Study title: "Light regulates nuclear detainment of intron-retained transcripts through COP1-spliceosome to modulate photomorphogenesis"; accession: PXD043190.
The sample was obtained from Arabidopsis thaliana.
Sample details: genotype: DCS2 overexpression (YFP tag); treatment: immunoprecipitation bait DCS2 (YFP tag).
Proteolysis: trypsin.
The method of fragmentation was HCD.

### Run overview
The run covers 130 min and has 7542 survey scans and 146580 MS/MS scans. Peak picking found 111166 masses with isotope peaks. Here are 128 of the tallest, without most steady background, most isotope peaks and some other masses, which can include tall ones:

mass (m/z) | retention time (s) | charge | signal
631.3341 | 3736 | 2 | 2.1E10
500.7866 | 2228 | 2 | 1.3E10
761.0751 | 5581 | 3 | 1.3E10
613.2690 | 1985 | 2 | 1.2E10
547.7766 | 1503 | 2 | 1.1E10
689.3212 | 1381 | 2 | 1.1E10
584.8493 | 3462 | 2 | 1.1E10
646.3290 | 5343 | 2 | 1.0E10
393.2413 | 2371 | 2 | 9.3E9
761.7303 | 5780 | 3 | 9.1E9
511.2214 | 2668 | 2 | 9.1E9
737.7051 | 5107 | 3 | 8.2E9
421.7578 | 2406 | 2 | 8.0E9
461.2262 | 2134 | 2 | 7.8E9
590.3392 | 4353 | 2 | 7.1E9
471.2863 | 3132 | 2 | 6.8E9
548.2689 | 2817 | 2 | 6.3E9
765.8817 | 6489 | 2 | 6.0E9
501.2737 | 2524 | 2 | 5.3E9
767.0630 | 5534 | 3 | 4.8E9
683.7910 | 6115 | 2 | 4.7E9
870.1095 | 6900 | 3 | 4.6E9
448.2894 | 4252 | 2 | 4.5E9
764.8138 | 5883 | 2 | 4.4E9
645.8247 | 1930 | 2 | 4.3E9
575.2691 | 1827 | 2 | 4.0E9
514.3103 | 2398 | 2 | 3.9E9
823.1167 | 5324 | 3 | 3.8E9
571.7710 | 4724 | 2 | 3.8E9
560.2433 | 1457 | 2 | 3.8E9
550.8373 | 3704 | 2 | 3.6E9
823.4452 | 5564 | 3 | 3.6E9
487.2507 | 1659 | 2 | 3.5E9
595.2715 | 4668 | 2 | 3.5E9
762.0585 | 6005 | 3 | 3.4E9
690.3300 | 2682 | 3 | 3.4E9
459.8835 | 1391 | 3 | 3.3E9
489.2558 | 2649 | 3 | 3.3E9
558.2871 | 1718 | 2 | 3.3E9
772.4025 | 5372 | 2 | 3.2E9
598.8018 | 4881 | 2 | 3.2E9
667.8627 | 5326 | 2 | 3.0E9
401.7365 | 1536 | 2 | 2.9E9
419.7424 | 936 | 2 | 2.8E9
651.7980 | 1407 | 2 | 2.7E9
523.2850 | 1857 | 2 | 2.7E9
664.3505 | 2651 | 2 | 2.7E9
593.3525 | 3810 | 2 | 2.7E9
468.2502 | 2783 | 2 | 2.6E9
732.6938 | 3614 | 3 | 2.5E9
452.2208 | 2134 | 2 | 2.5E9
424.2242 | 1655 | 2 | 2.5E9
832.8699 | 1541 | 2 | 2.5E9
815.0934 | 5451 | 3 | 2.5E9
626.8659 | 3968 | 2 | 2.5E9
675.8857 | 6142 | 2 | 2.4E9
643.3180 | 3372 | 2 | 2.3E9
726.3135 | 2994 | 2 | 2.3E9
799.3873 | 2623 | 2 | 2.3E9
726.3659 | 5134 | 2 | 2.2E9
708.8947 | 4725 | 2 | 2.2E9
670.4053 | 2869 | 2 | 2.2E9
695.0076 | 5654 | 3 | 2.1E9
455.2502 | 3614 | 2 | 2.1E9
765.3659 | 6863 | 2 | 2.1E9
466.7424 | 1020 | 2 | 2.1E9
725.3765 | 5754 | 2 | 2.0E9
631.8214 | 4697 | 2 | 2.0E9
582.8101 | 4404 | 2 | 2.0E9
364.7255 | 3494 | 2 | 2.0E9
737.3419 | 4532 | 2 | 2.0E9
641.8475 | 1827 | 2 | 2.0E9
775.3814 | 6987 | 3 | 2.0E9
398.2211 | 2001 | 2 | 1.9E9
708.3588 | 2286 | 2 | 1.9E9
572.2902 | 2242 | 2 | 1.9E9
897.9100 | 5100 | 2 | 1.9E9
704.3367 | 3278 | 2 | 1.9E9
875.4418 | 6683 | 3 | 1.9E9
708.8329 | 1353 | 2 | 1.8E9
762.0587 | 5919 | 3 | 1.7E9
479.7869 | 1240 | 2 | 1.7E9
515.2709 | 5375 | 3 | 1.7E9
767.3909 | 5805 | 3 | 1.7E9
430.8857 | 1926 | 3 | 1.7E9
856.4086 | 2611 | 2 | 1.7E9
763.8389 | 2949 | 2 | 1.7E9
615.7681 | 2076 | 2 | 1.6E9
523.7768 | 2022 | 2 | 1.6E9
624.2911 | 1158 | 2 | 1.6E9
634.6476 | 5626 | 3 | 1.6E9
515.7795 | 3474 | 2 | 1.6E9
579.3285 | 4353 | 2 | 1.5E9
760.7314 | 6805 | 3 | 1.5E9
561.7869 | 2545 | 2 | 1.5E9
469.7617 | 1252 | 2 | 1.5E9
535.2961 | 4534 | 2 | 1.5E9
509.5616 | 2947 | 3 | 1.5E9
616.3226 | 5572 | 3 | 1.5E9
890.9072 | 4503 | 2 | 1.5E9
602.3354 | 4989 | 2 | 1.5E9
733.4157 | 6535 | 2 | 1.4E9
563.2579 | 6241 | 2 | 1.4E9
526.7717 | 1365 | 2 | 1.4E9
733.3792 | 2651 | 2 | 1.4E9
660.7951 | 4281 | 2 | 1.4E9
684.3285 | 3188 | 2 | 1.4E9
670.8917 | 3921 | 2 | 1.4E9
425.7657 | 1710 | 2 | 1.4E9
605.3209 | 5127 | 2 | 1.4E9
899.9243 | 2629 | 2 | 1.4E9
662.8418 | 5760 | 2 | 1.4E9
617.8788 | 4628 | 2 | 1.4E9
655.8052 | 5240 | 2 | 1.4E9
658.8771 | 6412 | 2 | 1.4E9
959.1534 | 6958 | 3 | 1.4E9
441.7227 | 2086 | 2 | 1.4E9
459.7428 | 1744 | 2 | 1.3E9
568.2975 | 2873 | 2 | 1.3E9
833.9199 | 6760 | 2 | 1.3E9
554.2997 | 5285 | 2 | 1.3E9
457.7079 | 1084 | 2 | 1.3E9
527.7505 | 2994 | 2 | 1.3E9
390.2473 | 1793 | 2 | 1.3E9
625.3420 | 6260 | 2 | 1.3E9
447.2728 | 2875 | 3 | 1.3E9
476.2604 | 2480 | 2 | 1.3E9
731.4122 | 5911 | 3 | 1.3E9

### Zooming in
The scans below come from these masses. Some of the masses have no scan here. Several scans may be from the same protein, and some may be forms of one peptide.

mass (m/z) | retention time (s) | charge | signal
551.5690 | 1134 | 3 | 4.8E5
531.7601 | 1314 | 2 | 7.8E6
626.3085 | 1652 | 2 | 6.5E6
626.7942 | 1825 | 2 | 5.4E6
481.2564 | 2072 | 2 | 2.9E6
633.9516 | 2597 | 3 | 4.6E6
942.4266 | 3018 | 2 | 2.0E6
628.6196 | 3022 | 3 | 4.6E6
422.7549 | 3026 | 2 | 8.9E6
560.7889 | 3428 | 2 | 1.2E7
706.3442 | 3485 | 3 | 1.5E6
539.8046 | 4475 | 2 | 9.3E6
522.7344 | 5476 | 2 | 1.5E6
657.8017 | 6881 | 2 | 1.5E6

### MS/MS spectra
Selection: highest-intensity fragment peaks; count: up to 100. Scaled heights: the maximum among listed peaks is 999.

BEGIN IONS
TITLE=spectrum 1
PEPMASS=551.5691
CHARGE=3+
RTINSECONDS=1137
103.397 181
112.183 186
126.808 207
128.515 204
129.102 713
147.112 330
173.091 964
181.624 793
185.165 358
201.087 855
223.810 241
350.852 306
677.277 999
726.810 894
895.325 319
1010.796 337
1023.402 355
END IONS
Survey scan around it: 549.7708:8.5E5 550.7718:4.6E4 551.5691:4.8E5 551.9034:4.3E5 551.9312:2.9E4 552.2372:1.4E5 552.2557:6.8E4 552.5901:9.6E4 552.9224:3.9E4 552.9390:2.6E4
Assigned peaks: 147.11 y1+ +K; 1023.40 y8+; 677.28 y11++ +SDK; 726.81 y12++ +V; 201.09 b2+ +AE; 129.10 y1-H2O+; 173.09 a2+
Candidate: AEVSDKQEDDEMEK - 90%

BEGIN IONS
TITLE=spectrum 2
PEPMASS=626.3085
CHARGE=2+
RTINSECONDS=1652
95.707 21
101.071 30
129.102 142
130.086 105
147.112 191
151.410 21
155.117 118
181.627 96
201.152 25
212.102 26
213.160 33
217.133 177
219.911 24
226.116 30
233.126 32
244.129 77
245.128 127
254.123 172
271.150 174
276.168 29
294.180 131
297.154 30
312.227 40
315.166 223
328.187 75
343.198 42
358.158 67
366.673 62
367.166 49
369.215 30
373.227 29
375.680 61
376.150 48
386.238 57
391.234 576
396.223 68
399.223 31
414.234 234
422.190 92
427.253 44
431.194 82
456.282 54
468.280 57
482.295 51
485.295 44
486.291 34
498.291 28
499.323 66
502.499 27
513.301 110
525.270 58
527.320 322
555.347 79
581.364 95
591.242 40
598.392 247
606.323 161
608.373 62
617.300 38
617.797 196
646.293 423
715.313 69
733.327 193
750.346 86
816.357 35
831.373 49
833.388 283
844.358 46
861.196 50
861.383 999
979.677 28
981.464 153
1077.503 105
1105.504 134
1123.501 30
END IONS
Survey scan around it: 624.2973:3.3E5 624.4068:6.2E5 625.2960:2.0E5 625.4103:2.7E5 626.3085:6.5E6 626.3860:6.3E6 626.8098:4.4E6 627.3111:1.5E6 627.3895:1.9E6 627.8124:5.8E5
Assigned peaks: 147.11 y1+ +K; 294.18 y2+ +F; 391.23 y3+ +P; 606.32 y5+ +SQ; 981.46 y8+ +PYD; 271.15 b2+ +NR; 646.29 b5+ +PYD; 733.33 b6+ +S; 367.17 b6++; 861.38 b7+ +Q; 431.19 b7++; 1105.50 b9+ +PF; 129.10 y1-H2O+; 130.09 y1-NH3+; 276.17 y2-H2O+; 254.12 b2-NH3+; 715.31 b6-H2O+; 358.16 b6-H2O++; 844.36 b7-NH3+; 422.19 b7-H2O++; 833.39 a7+; 1077.50 a9+; 617.30 prec-H2O++; 617.80 prec-NH3++; 217.13 internal PF-CO; 226.12 internal QP; 245.13 internal PF; 376.15 internal PYD; 591.24 internal PYDSQ; 101.07 Imm-Q
Candidate: NRPYDSQPFK - 99%

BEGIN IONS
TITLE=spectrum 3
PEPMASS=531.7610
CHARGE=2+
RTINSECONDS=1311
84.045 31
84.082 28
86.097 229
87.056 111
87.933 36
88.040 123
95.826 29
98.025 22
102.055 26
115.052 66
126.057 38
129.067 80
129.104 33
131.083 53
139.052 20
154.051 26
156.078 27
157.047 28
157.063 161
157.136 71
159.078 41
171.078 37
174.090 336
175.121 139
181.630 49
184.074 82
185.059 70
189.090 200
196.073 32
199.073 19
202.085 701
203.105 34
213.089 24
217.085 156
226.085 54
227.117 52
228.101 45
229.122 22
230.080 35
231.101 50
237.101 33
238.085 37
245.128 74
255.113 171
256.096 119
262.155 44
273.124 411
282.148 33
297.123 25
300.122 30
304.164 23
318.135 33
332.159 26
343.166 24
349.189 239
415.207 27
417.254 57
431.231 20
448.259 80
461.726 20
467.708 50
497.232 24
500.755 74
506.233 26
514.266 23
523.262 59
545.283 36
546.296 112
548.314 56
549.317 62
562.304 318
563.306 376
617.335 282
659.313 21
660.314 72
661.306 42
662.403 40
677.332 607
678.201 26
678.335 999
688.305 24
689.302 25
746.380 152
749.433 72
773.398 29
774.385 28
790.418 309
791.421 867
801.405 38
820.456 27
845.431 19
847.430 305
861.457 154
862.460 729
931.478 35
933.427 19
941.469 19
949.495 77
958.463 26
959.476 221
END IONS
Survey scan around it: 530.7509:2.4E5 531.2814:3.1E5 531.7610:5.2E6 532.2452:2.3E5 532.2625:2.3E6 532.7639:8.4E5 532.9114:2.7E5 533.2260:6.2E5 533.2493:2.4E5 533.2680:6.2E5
Assigned peaks: 175.12 y1+ +R; 262.16 y2+ +S; 349.19 y3+ +S; 448.26 y4+ +V; 562.30 y5+ +N; 677.33 y6+ +D; 790.42 y7+ +I; 861.46 y8+ +A; 431.23 y8++; 202.09 b2+ +NS; 273.12 b3+ +A; 332.16 y3-NH3+; 773.40 y7-NH3+; 184.07 b2-H2O+; 185.06 b2-NH3+; 255.11 b3-H2O+; 256.10 b3-NH3+; 87.06 a1+; 174.09 a2+; 245.13 a3+; 523.26 prec-NH3++; 343.17 internal IDN; 86.10 Imm-L/I; 88.04 Imm-D
Candidate: NSAIDNVSSR - 99%

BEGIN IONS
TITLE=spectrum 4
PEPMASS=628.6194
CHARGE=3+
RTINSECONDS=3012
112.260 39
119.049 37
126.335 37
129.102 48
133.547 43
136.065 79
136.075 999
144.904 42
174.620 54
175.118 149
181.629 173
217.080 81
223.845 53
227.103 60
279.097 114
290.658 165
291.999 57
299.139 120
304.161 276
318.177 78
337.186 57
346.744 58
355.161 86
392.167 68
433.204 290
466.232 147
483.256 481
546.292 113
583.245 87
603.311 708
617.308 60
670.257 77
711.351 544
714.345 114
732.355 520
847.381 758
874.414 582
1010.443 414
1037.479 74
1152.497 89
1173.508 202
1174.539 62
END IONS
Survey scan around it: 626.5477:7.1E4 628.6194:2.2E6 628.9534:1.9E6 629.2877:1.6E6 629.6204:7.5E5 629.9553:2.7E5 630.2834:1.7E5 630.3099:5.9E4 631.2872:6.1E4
Assigned peaks: 175.12 y1+ +R; 304.16 y2+ +E; 433.20 y3+ +E; 546.29 y4+ +L; 603.31 y5+ +G; 732.36 y6+ +E; 847.38 y7+ +D; 1010.44 y8+ +Y; 1173.51 y9+ +Y; 483.26 b4+; 290.66 b5++ +P; 711.35 b6+ +M; 874.41 b7+ +Y; 1037.48 b8+ +Y; 1152.50 b9+ +D; 714.35 y6-H2O+; 337.19 b3-H2O+; 466.23 b4-NH3+; 227.10 internal PE; 279.10 internal YD; 355.16 internal PEQ; 392.17 internal PMY; 670.26 internal PMYYD; 136.08 Imm-Y
Candidate: KPEQPMYYDEGLEER - 99%

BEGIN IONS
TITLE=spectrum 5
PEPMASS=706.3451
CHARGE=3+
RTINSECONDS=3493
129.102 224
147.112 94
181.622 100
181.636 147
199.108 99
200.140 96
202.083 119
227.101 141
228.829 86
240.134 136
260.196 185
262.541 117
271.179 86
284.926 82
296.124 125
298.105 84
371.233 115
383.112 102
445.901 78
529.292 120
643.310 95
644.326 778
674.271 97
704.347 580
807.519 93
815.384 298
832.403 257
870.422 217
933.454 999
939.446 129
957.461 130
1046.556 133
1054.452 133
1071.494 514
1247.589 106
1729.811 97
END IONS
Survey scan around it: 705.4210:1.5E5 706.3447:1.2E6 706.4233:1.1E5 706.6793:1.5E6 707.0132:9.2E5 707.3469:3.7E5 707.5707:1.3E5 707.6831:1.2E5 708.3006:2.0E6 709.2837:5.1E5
Assigned peaks: 147.11 y1+ +K; 260.20 y2+ +I; 704.35 y6+; 832.40 y7+ +Q; 933.45 y8+ +T; 1046.56 y9+ +I; 1247.59 y11+ +SN; 371.23 b3+ +KEI; 529.29 b5+ +SA; 644.33 b6+ +D; 870.42 b8+ +PE; 957.46 b9+ +S; 1071.49 b10+ +N; 643.31 b12++ +IT; 129.10 y1-H2O+; 815.38 y7-NH3+; 1729.81 y16-NH3+; 240.13 b2-H2O+; 939.45 b9-H2O+; 1054.45 b10-NH3+; 199.11 internal PE-CO; 202.08 internal SN; 227.10 internal PE
Candidate: KEISADPESNITQGEEEIK - 99%

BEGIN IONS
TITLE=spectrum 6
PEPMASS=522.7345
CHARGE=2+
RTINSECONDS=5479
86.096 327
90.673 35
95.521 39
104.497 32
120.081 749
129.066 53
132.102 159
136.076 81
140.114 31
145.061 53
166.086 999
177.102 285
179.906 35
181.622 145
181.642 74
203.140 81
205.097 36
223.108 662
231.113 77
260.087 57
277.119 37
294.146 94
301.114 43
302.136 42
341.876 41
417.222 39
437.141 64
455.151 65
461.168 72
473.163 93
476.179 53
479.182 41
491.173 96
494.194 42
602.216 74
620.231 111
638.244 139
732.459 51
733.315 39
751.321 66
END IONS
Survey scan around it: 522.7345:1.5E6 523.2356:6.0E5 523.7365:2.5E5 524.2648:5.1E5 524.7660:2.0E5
Assigned peaks: 166.09 y1+ +F; 223.11 y2+ +G; 294.15 y3+ +A; 145.06 b2+ +SG; 491.17 b6+; 638.24 b7+ +F; 751.32 b8+ +I; 205.10 y2-H2O+; 301.11 b4-H2O+; 473.16 b6-H2O+; 620.23 b7-H2O+; 733.32 b8-H2O+; 129.07 internal AG; 260.09 internal SGD; 86.10 Imm-L/I; 120.08 Imm-F
Candidate: SGSSGDFIAGF - 99%

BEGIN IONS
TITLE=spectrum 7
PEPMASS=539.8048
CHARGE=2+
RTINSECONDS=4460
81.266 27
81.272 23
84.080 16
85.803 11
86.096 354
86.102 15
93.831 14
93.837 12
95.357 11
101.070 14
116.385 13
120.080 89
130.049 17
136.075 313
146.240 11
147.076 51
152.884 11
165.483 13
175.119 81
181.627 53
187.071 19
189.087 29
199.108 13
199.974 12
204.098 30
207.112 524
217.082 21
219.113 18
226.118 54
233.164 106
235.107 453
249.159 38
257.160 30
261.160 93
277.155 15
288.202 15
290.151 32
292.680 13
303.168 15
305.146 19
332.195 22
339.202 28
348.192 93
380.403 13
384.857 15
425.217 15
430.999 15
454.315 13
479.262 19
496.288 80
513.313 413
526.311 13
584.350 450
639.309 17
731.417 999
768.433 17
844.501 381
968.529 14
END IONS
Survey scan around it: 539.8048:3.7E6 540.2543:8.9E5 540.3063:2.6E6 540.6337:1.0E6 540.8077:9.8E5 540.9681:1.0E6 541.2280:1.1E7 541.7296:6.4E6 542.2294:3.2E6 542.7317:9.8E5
Assigned peaks: 175.12 y1+ +R; 288.20 y2+ +I; 513.31 y4+ +PQ; 257.16 y4++; 584.35 y5+ +A; 292.68 y5++; 731.42 y6+ +F; 844.50 y7+ +I; 235.11 b2+ +AY; 348.19 b3+ +I; 496.29 y4-NH3+; 207.11 a2+; 219.11 internal FA; 226.12 internal PQ; 233.16 internal IF-CO; 249.16 internal YI-CO; 261.16 internal IF; 277.16 internal YI; 332.20 internal IFA; 339.20 internal PQI; 86.10 Imm-L/I; 101.07 Imm-Q; 120.08 Imm-F; 136.08 Imm-Y
Candidate: AYIFAPQIR - 99%

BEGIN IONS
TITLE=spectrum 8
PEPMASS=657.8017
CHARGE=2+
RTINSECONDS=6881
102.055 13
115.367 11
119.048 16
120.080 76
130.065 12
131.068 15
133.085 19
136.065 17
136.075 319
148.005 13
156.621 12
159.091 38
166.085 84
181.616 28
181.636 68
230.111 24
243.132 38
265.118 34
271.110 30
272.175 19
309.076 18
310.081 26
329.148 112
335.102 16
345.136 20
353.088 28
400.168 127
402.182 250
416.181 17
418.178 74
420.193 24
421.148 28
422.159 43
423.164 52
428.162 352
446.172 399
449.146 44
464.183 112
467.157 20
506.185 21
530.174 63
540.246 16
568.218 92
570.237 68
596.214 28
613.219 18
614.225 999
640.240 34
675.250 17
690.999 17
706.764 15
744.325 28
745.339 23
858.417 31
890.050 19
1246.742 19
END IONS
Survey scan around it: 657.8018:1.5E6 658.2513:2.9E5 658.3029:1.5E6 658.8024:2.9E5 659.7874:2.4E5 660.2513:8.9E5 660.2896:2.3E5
Assigned peaks: 166.09 y1+ +F; 329.15 y2+ +Y; 230.11 b2+ +TQ; 345.14 b3+ +D; 416.18 b4+ +A; 744.33 b7+ +AAW; 540.25 b6-H2O+; 102.06 Imm-E; 120.08 Imm-F; 136.08 Imm-Y; 159.09 Imm-W
Candidate: TQDAAAWLEYF - 80%

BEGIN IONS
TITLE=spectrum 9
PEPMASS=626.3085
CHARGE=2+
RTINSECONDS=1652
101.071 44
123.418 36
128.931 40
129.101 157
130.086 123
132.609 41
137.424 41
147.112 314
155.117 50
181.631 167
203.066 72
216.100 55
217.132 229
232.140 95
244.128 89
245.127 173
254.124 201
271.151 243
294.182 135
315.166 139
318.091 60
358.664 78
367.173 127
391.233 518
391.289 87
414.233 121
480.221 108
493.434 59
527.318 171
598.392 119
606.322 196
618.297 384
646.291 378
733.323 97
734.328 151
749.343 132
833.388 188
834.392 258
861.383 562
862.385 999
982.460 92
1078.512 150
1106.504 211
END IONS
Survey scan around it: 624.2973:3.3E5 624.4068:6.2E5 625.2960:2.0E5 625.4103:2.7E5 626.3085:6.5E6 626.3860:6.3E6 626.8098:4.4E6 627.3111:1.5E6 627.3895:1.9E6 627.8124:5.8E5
Same precursor as scan 2 and at about the same time. Shared peaks include that scan's b2+, b5+, b6+, b7+, y1+, y2+, y3+ and y5+.
Assigned peaks: 147.11 y1+ +K; 294.18 y2+ +F; 391.23 y3+ +P; 606.32 y5+ +SQ; 271.15 b2+ +NR; 646.29 b5+ +PYD; 733.32 b6+ +S; 861.38 b7+ +Q; 129.10 y1-H2O+; 130.09 y1-NH3+; 254.12 b2-NH3+; 618.30 a5+; 833.39 a7+; 101.07 Imm-Q
Candidate: NRPYDSQPFK - 99%

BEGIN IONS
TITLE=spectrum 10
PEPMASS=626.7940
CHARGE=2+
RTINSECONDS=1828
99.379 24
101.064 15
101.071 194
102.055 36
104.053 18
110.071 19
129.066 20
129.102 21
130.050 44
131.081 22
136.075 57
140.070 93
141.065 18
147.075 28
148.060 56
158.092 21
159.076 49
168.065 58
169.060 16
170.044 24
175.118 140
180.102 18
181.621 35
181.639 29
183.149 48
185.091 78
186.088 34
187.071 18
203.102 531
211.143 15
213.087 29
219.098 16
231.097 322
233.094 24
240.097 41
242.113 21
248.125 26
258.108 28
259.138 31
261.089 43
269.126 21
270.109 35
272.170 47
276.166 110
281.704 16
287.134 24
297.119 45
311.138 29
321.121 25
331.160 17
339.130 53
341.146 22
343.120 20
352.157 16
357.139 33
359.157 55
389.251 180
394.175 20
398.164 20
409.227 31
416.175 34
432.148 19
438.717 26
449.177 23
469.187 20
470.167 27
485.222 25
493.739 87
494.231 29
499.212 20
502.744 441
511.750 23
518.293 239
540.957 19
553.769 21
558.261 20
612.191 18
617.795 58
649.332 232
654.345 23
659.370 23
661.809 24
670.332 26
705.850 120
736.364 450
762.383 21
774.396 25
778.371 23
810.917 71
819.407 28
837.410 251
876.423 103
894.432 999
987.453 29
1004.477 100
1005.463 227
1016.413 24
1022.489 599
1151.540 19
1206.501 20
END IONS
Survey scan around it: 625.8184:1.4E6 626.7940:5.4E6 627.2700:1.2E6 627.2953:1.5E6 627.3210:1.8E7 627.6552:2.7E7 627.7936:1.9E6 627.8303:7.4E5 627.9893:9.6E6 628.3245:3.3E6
Assigned peaks: 175.12 y1+ +R; 276.17 y2+ +T; 389.25 y3+ +L; 518.29 y4+ +E; 649.33 y5+ +M; 736.36 y6+ +S; 837.41 y7+ +T; 894.43 y8+ +G; 1022.49 y9+ +Q; 511.75 y9++; 1151.54 y10+ +E; 231.10 b2+ +TE; 359.16 b3+ +Q; 416.18 b4+ +G; 158.09 y1-NH3+; 259.14 y2-NH3+; 819.41 y7-H2O+; 876.42 y8-H2O+; 438.72 y8-H2O++; 1004.48 y9-H2O+; 1005.46 y9-NH3+; 502.74 y9-H2O++; 213.09 b2-H2O+; 341.15 b3-H2O+; 398.16 b4-H2O+; 499.21 b5-H2O+; 203.10 a2+; 331.16 a3+; 131.08 internal GT-CO; 141.07 internal GT-H2O; 159.08 internal GT; 186.09 internal QG; 233.09 internal ME-CO; 240.10 internal EQ-H2O; 258.11 internal EQ; 261.09 internal ME; 269.13 internal QGT-H2O; 287.13 internal QGT; 101.07 Imm-Q; 102.06 Imm-E; 104.05 Imm-M
Candidate: TEQGTSMELTR - 99%

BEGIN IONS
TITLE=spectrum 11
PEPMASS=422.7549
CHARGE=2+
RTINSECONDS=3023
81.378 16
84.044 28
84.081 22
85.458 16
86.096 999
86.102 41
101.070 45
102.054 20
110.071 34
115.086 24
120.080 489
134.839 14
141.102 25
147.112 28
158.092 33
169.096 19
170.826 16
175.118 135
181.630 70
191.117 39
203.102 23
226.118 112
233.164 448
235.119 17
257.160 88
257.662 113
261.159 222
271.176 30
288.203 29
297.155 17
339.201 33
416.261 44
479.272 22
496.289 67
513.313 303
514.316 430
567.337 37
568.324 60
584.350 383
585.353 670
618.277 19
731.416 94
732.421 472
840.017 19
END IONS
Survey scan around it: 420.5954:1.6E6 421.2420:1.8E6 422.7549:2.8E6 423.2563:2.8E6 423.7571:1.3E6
Compared with scan 7, the neutral mass is about 234.10 Da lighter. The peaks in common include that scan's y1+, y2+, y4+, y4++, y5+ and y6+.
Assigned peaks: 175.12 y1+ +R; 288.20 y2+ +I; 416.26 y3+ +Q; 513.31 y4+ +P; 257.16 y4++; 584.35 y5+ +A; 731.42 y6+ +F; 261.16 b2+ +IF; 158.09 y1-NH3+; 271.18 y2-NH3+; 496.29 y4-NH3+; 233.16 a2+; 141.10 internal AP-CO; 169.10 internal AP; 226.12 internal PQ; 297.16 internal APQ; 339.20 internal PQI; 84.04 Imm-Q-NH3; 86.10 Imm-L/I; 101.07 Imm-Q; 120.08 Imm-F
Candidate: IFAPQIR - 99%

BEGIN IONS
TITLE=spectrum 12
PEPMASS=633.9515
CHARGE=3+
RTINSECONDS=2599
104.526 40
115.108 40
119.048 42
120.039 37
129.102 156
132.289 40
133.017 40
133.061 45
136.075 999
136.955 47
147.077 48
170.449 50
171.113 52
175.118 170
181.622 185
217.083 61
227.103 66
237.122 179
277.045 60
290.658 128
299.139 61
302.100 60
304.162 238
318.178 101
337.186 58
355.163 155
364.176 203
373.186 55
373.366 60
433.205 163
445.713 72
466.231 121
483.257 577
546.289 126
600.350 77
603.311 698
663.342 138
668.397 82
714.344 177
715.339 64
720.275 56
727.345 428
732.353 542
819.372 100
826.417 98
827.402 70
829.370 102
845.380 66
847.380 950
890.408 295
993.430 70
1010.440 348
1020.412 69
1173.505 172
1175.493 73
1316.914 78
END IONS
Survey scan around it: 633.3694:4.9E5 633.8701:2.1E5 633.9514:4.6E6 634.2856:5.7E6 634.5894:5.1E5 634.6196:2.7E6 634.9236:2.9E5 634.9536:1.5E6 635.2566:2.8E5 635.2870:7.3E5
Against scan 4, this peptide measures about 16.00 Da heavier. Recurring here: scan 4's y2+, y3+, y4+, y5+, y6+, y7+, y8+ and y9+. Moved by the same mass: scan 4's b6+ to 727.35, b7+ to 890.41.
Assigned peaks: 175.12 y1+ +R; 304.16 y2+ +E; 433.21 y3+ +E; 546.29 y4+ +L; 603.31 y5+ +G; 732.35 y6+ +E; 847.38 y7+ +D; 1010.44 y8+ +Y; 1173.51 y9+ +Y; 483.26 b4+; 290.66 b5++ +P; 727.35 b6+ +M(ox); 364.18 b6++; 890.41 b7+ +Y; 714.34 y6-H2O+; 829.37 y7-H2O+; 337.19 b3-H2O+; 466.23 b4-NH3+; 663.34 b6-CH4SO+; 171.11 internal GL; 227.10 internal PE; 302.10 internal DEG; 355.16 internal PEQ; 136.08 Imm-Y
Candidate: KPEQPM(ox)YYDEGLEER - 99%

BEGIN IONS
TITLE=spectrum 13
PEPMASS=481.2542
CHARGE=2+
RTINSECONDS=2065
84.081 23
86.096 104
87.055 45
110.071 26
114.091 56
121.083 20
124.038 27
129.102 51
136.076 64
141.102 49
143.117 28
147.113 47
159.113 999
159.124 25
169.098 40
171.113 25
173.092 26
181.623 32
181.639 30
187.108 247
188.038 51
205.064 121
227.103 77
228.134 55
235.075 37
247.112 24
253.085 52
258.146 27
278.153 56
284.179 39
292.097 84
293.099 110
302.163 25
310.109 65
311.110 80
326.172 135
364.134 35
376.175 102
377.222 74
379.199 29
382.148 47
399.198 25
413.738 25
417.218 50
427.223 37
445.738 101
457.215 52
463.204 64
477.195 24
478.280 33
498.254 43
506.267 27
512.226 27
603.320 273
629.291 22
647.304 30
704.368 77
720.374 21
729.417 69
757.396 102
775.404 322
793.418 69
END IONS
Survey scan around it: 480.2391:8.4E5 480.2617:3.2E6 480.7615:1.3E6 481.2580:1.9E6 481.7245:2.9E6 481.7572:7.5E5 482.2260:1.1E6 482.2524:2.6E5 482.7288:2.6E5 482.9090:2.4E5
Assigned peaks: 147.11 y1+ +K; 278.15 y2+ +M; 377.22 y3+ +V; 506.27 y4+ +E; 603.32 y5+ +P; 302.16 y5++; 704.37 y6+ +T; 775.40 y7+ +A; 187.11 b2+ +SV; 258.15 b3+ +A; 129.10 y1-H2O+; 757.40 y7-H2O+; 379.20 y7-H2O++; 169.10 b2-H2O+; 159.11 a2+; 143.12 internal VA-CO; 171.11 internal VA; 173.09 internal AT; 227.10 internal PE; 326.17 internal PEV; 457.22 internal PEVM; 84.08 Imm-K-NH3
Candidate: SVATPEVMK - 99%

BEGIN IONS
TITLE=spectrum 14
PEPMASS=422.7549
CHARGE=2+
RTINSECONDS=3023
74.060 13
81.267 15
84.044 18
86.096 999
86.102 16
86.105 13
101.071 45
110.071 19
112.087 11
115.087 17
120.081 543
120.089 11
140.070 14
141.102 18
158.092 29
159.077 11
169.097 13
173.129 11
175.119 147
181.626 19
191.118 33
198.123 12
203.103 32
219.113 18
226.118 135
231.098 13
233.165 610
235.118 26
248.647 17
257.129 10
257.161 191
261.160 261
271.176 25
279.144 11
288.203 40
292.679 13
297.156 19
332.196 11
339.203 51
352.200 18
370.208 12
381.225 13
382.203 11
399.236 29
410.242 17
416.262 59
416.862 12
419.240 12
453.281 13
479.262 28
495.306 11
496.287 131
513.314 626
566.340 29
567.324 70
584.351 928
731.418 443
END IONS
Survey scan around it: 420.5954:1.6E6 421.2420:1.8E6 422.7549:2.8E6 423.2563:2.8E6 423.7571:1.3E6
The same precursor as scan 11 and at about the same time. The peaks in common include that scan's b2+, y1+, y2+, y3+, y4+, y4++, y5+ and y6+.
Assigned peaks: 175.12 y1+ +R; 288.20 y2+ +I; 416.26 y3+ +Q; 513.31 y4+ +P; 257.16 y4++; 584.35 y5+ +A; 292.68 y5++; 731.42 y6+ +F; 261.16 b2+ +IF; 332.20 b3+ +A; 158.09 y1-NH3+; 271.18 y2-NH3+; 399.24 y3-NH3+; 495.31 y4-H2O+; 496.29 y4-NH3+; 248.65 y4-NH3++; 567.32 y5-NH3+; 233.17 a2+; 141.10 internal AP-CO; 169.10 internal AP; 191.12 internal FA-CO; 198.12 internal PQ-CO; 219.11 internal FA; 226.12 internal PQ; 297.16 internal APQ; 339.20 internal PQI; 410.24 internal APQI; 84.04 Imm-Q-NH3; 86.10 Imm-L/I; 101.07 Imm-Q; 112.09 Imm-R-NH3; 120.08 Imm-F
Candidate: IFAPQIR - 99%

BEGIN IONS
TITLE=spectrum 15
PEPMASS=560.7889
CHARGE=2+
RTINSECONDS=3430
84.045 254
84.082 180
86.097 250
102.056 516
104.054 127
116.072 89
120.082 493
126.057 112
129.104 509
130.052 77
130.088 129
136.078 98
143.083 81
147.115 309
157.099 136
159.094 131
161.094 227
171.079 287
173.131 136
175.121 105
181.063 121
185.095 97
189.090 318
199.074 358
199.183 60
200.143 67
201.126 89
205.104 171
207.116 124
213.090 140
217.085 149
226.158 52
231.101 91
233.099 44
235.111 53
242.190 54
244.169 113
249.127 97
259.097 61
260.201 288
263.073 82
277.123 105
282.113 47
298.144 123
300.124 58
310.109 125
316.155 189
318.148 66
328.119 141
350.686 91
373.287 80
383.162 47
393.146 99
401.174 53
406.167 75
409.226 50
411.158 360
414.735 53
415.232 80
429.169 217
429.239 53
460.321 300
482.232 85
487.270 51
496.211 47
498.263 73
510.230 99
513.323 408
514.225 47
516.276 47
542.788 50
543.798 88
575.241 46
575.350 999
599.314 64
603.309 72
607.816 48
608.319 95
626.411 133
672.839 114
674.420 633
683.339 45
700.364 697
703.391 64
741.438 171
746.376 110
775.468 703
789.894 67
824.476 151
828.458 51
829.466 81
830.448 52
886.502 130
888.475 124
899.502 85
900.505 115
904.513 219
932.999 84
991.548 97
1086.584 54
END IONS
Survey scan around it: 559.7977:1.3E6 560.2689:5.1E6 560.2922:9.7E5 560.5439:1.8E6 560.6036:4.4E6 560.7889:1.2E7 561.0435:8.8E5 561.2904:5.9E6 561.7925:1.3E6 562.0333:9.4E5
Assigned peaks: 147.12 y1+ +K; 260.20 y2+ +L; 373.29 y3+ +L; 460.32 y4+ +S; 575.35 y5+ +D; 674.42 y6+ +V; 775.47 y7+ +T; 904.51 y8+ +E; 991.55 y9+ +S; 217.09 b2+ +ES; 129.10 y1-H2O+; 130.09 y1-NH3+; 242.19 y2-H2O+; 886.50 y8-H2O+; 487.27 y9-H2O++; 199.07 b2-H2O+; 328.12 b3-H2O+; 429.17 b4-H2O+; 102.06 a1+; 189.09 a2+; 298.14 internal TVD-H2O; 316.16 internal TVD; 429.24 internal DSLL; 84.05 Imm-E-H2O; 84.08 Imm-K-NH3; 86.10 Imm-L/I
Candidate: ESETVDSLLK - 99%
Another precursor seems to contribute: TSFEEWAKPGHFSR (3+, m/z 560.27): 175.12 y1+; 409.23 y3+; 603.31 y5+; 700.36 y6+; 828.46 y7+; 899.50 y8+

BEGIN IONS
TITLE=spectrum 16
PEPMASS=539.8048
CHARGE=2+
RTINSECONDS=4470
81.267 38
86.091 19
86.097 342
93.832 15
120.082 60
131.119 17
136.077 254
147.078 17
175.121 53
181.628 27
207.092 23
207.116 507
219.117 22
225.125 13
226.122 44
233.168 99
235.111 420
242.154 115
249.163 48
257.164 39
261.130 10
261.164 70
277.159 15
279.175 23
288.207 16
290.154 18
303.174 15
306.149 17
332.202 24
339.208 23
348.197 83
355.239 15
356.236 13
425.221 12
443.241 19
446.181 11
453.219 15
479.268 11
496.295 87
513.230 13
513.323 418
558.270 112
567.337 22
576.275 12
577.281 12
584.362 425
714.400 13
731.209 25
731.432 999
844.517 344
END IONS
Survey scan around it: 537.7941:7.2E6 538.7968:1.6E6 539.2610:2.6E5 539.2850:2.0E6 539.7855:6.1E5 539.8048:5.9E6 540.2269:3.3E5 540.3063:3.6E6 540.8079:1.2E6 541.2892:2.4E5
Same precursor as scan 7 and at about the same time. Recurring here: scan 7's b3+, y1+, y2+, y4+, y4++, y5+, y6+ and y7+.
Assigned peaks: 175.12 y1+ +R; 288.21 y2+ +I; 513.32 y4+ +PQ; 257.16 y4++; 584.36 y5+ +A; 731.43 y6+ +F; 844.52 y7+ +I; 235.11 b2+ +AY; 348.20 b3+ +I; 496.30 y4-NH3+; 567.34 y5-NH3+; 714.40 y6-NH3+; 207.12 a2+; 219.12 internal FA; 226.12 internal PQ; 233.17 internal IF-CO; 242.15 internal QI; 249.16 internal YI-CO; 261.16 internal IF; 277.16 internal YI; 332.20 internal IFA; 339.21 internal PQI; 86.10 Imm-L/I; 120.08 Imm-F; 136.08 Imm-Y
Candidate: AYIFAPQIR - 99%

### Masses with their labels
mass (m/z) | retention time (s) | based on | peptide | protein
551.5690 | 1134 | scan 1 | AEVSDKQEDDEMEK | REC1
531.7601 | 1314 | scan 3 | NSAIDNVSSR | hypothetical protein (A0A7G2FF25)
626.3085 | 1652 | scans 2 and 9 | NRPYDSQPFK | REC1
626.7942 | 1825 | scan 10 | TEQGTSMELTR | REC1
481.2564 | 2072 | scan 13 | SVATPEVMK | BGLC1
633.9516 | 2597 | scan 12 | KPEQPM(ox)YYDEGLEER | a variant or close relative of hypothetical protein (A0A7G2FF25)
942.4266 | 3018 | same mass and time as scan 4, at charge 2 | KPEQPMYYDEGLEER | a variant or close relative of hypothetical protein (A0A7G2FF25)
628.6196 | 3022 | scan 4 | KPEQPMYYDEGLEER | a variant or close relative of hypothetical protein (A0A7G2FF25)
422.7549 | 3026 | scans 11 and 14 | IFAPQIR | hypothetical protein (A0A7G2FF25)
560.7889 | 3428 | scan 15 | ESETVDSLLK | RHON1
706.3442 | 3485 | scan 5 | KEISADPESNITQGEEEIK | REC1
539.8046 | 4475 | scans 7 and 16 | AYIFAPQIR | hypothetical protein (A0A7G2FF25)
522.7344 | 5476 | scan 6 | SGSSGDFIAGF | hypothetical protein (A0A7G2FF25)
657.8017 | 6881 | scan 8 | TQDAAAWLEYF (uncertain) | REC1 (or a close relative), if the peptide is right

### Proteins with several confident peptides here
- Scans 1, 2, 5, 9 and 10: 4 peptides of Protein REDUCED CHLOROPLAST COVERAGE 1 (REC1, F4HS99). These scans cover residues 1421-1434, 1436-1446, 1460-1478 and 1771-1780 of its 1797 residues. Scan 8 may belong here too.
- Scans 3, 4, 6, 7, 11, 12, 14 and 16: 5 peptides of hypothetical protein (AT9943_LOCUS19327, A0A7G2FF25) or of its close relatives.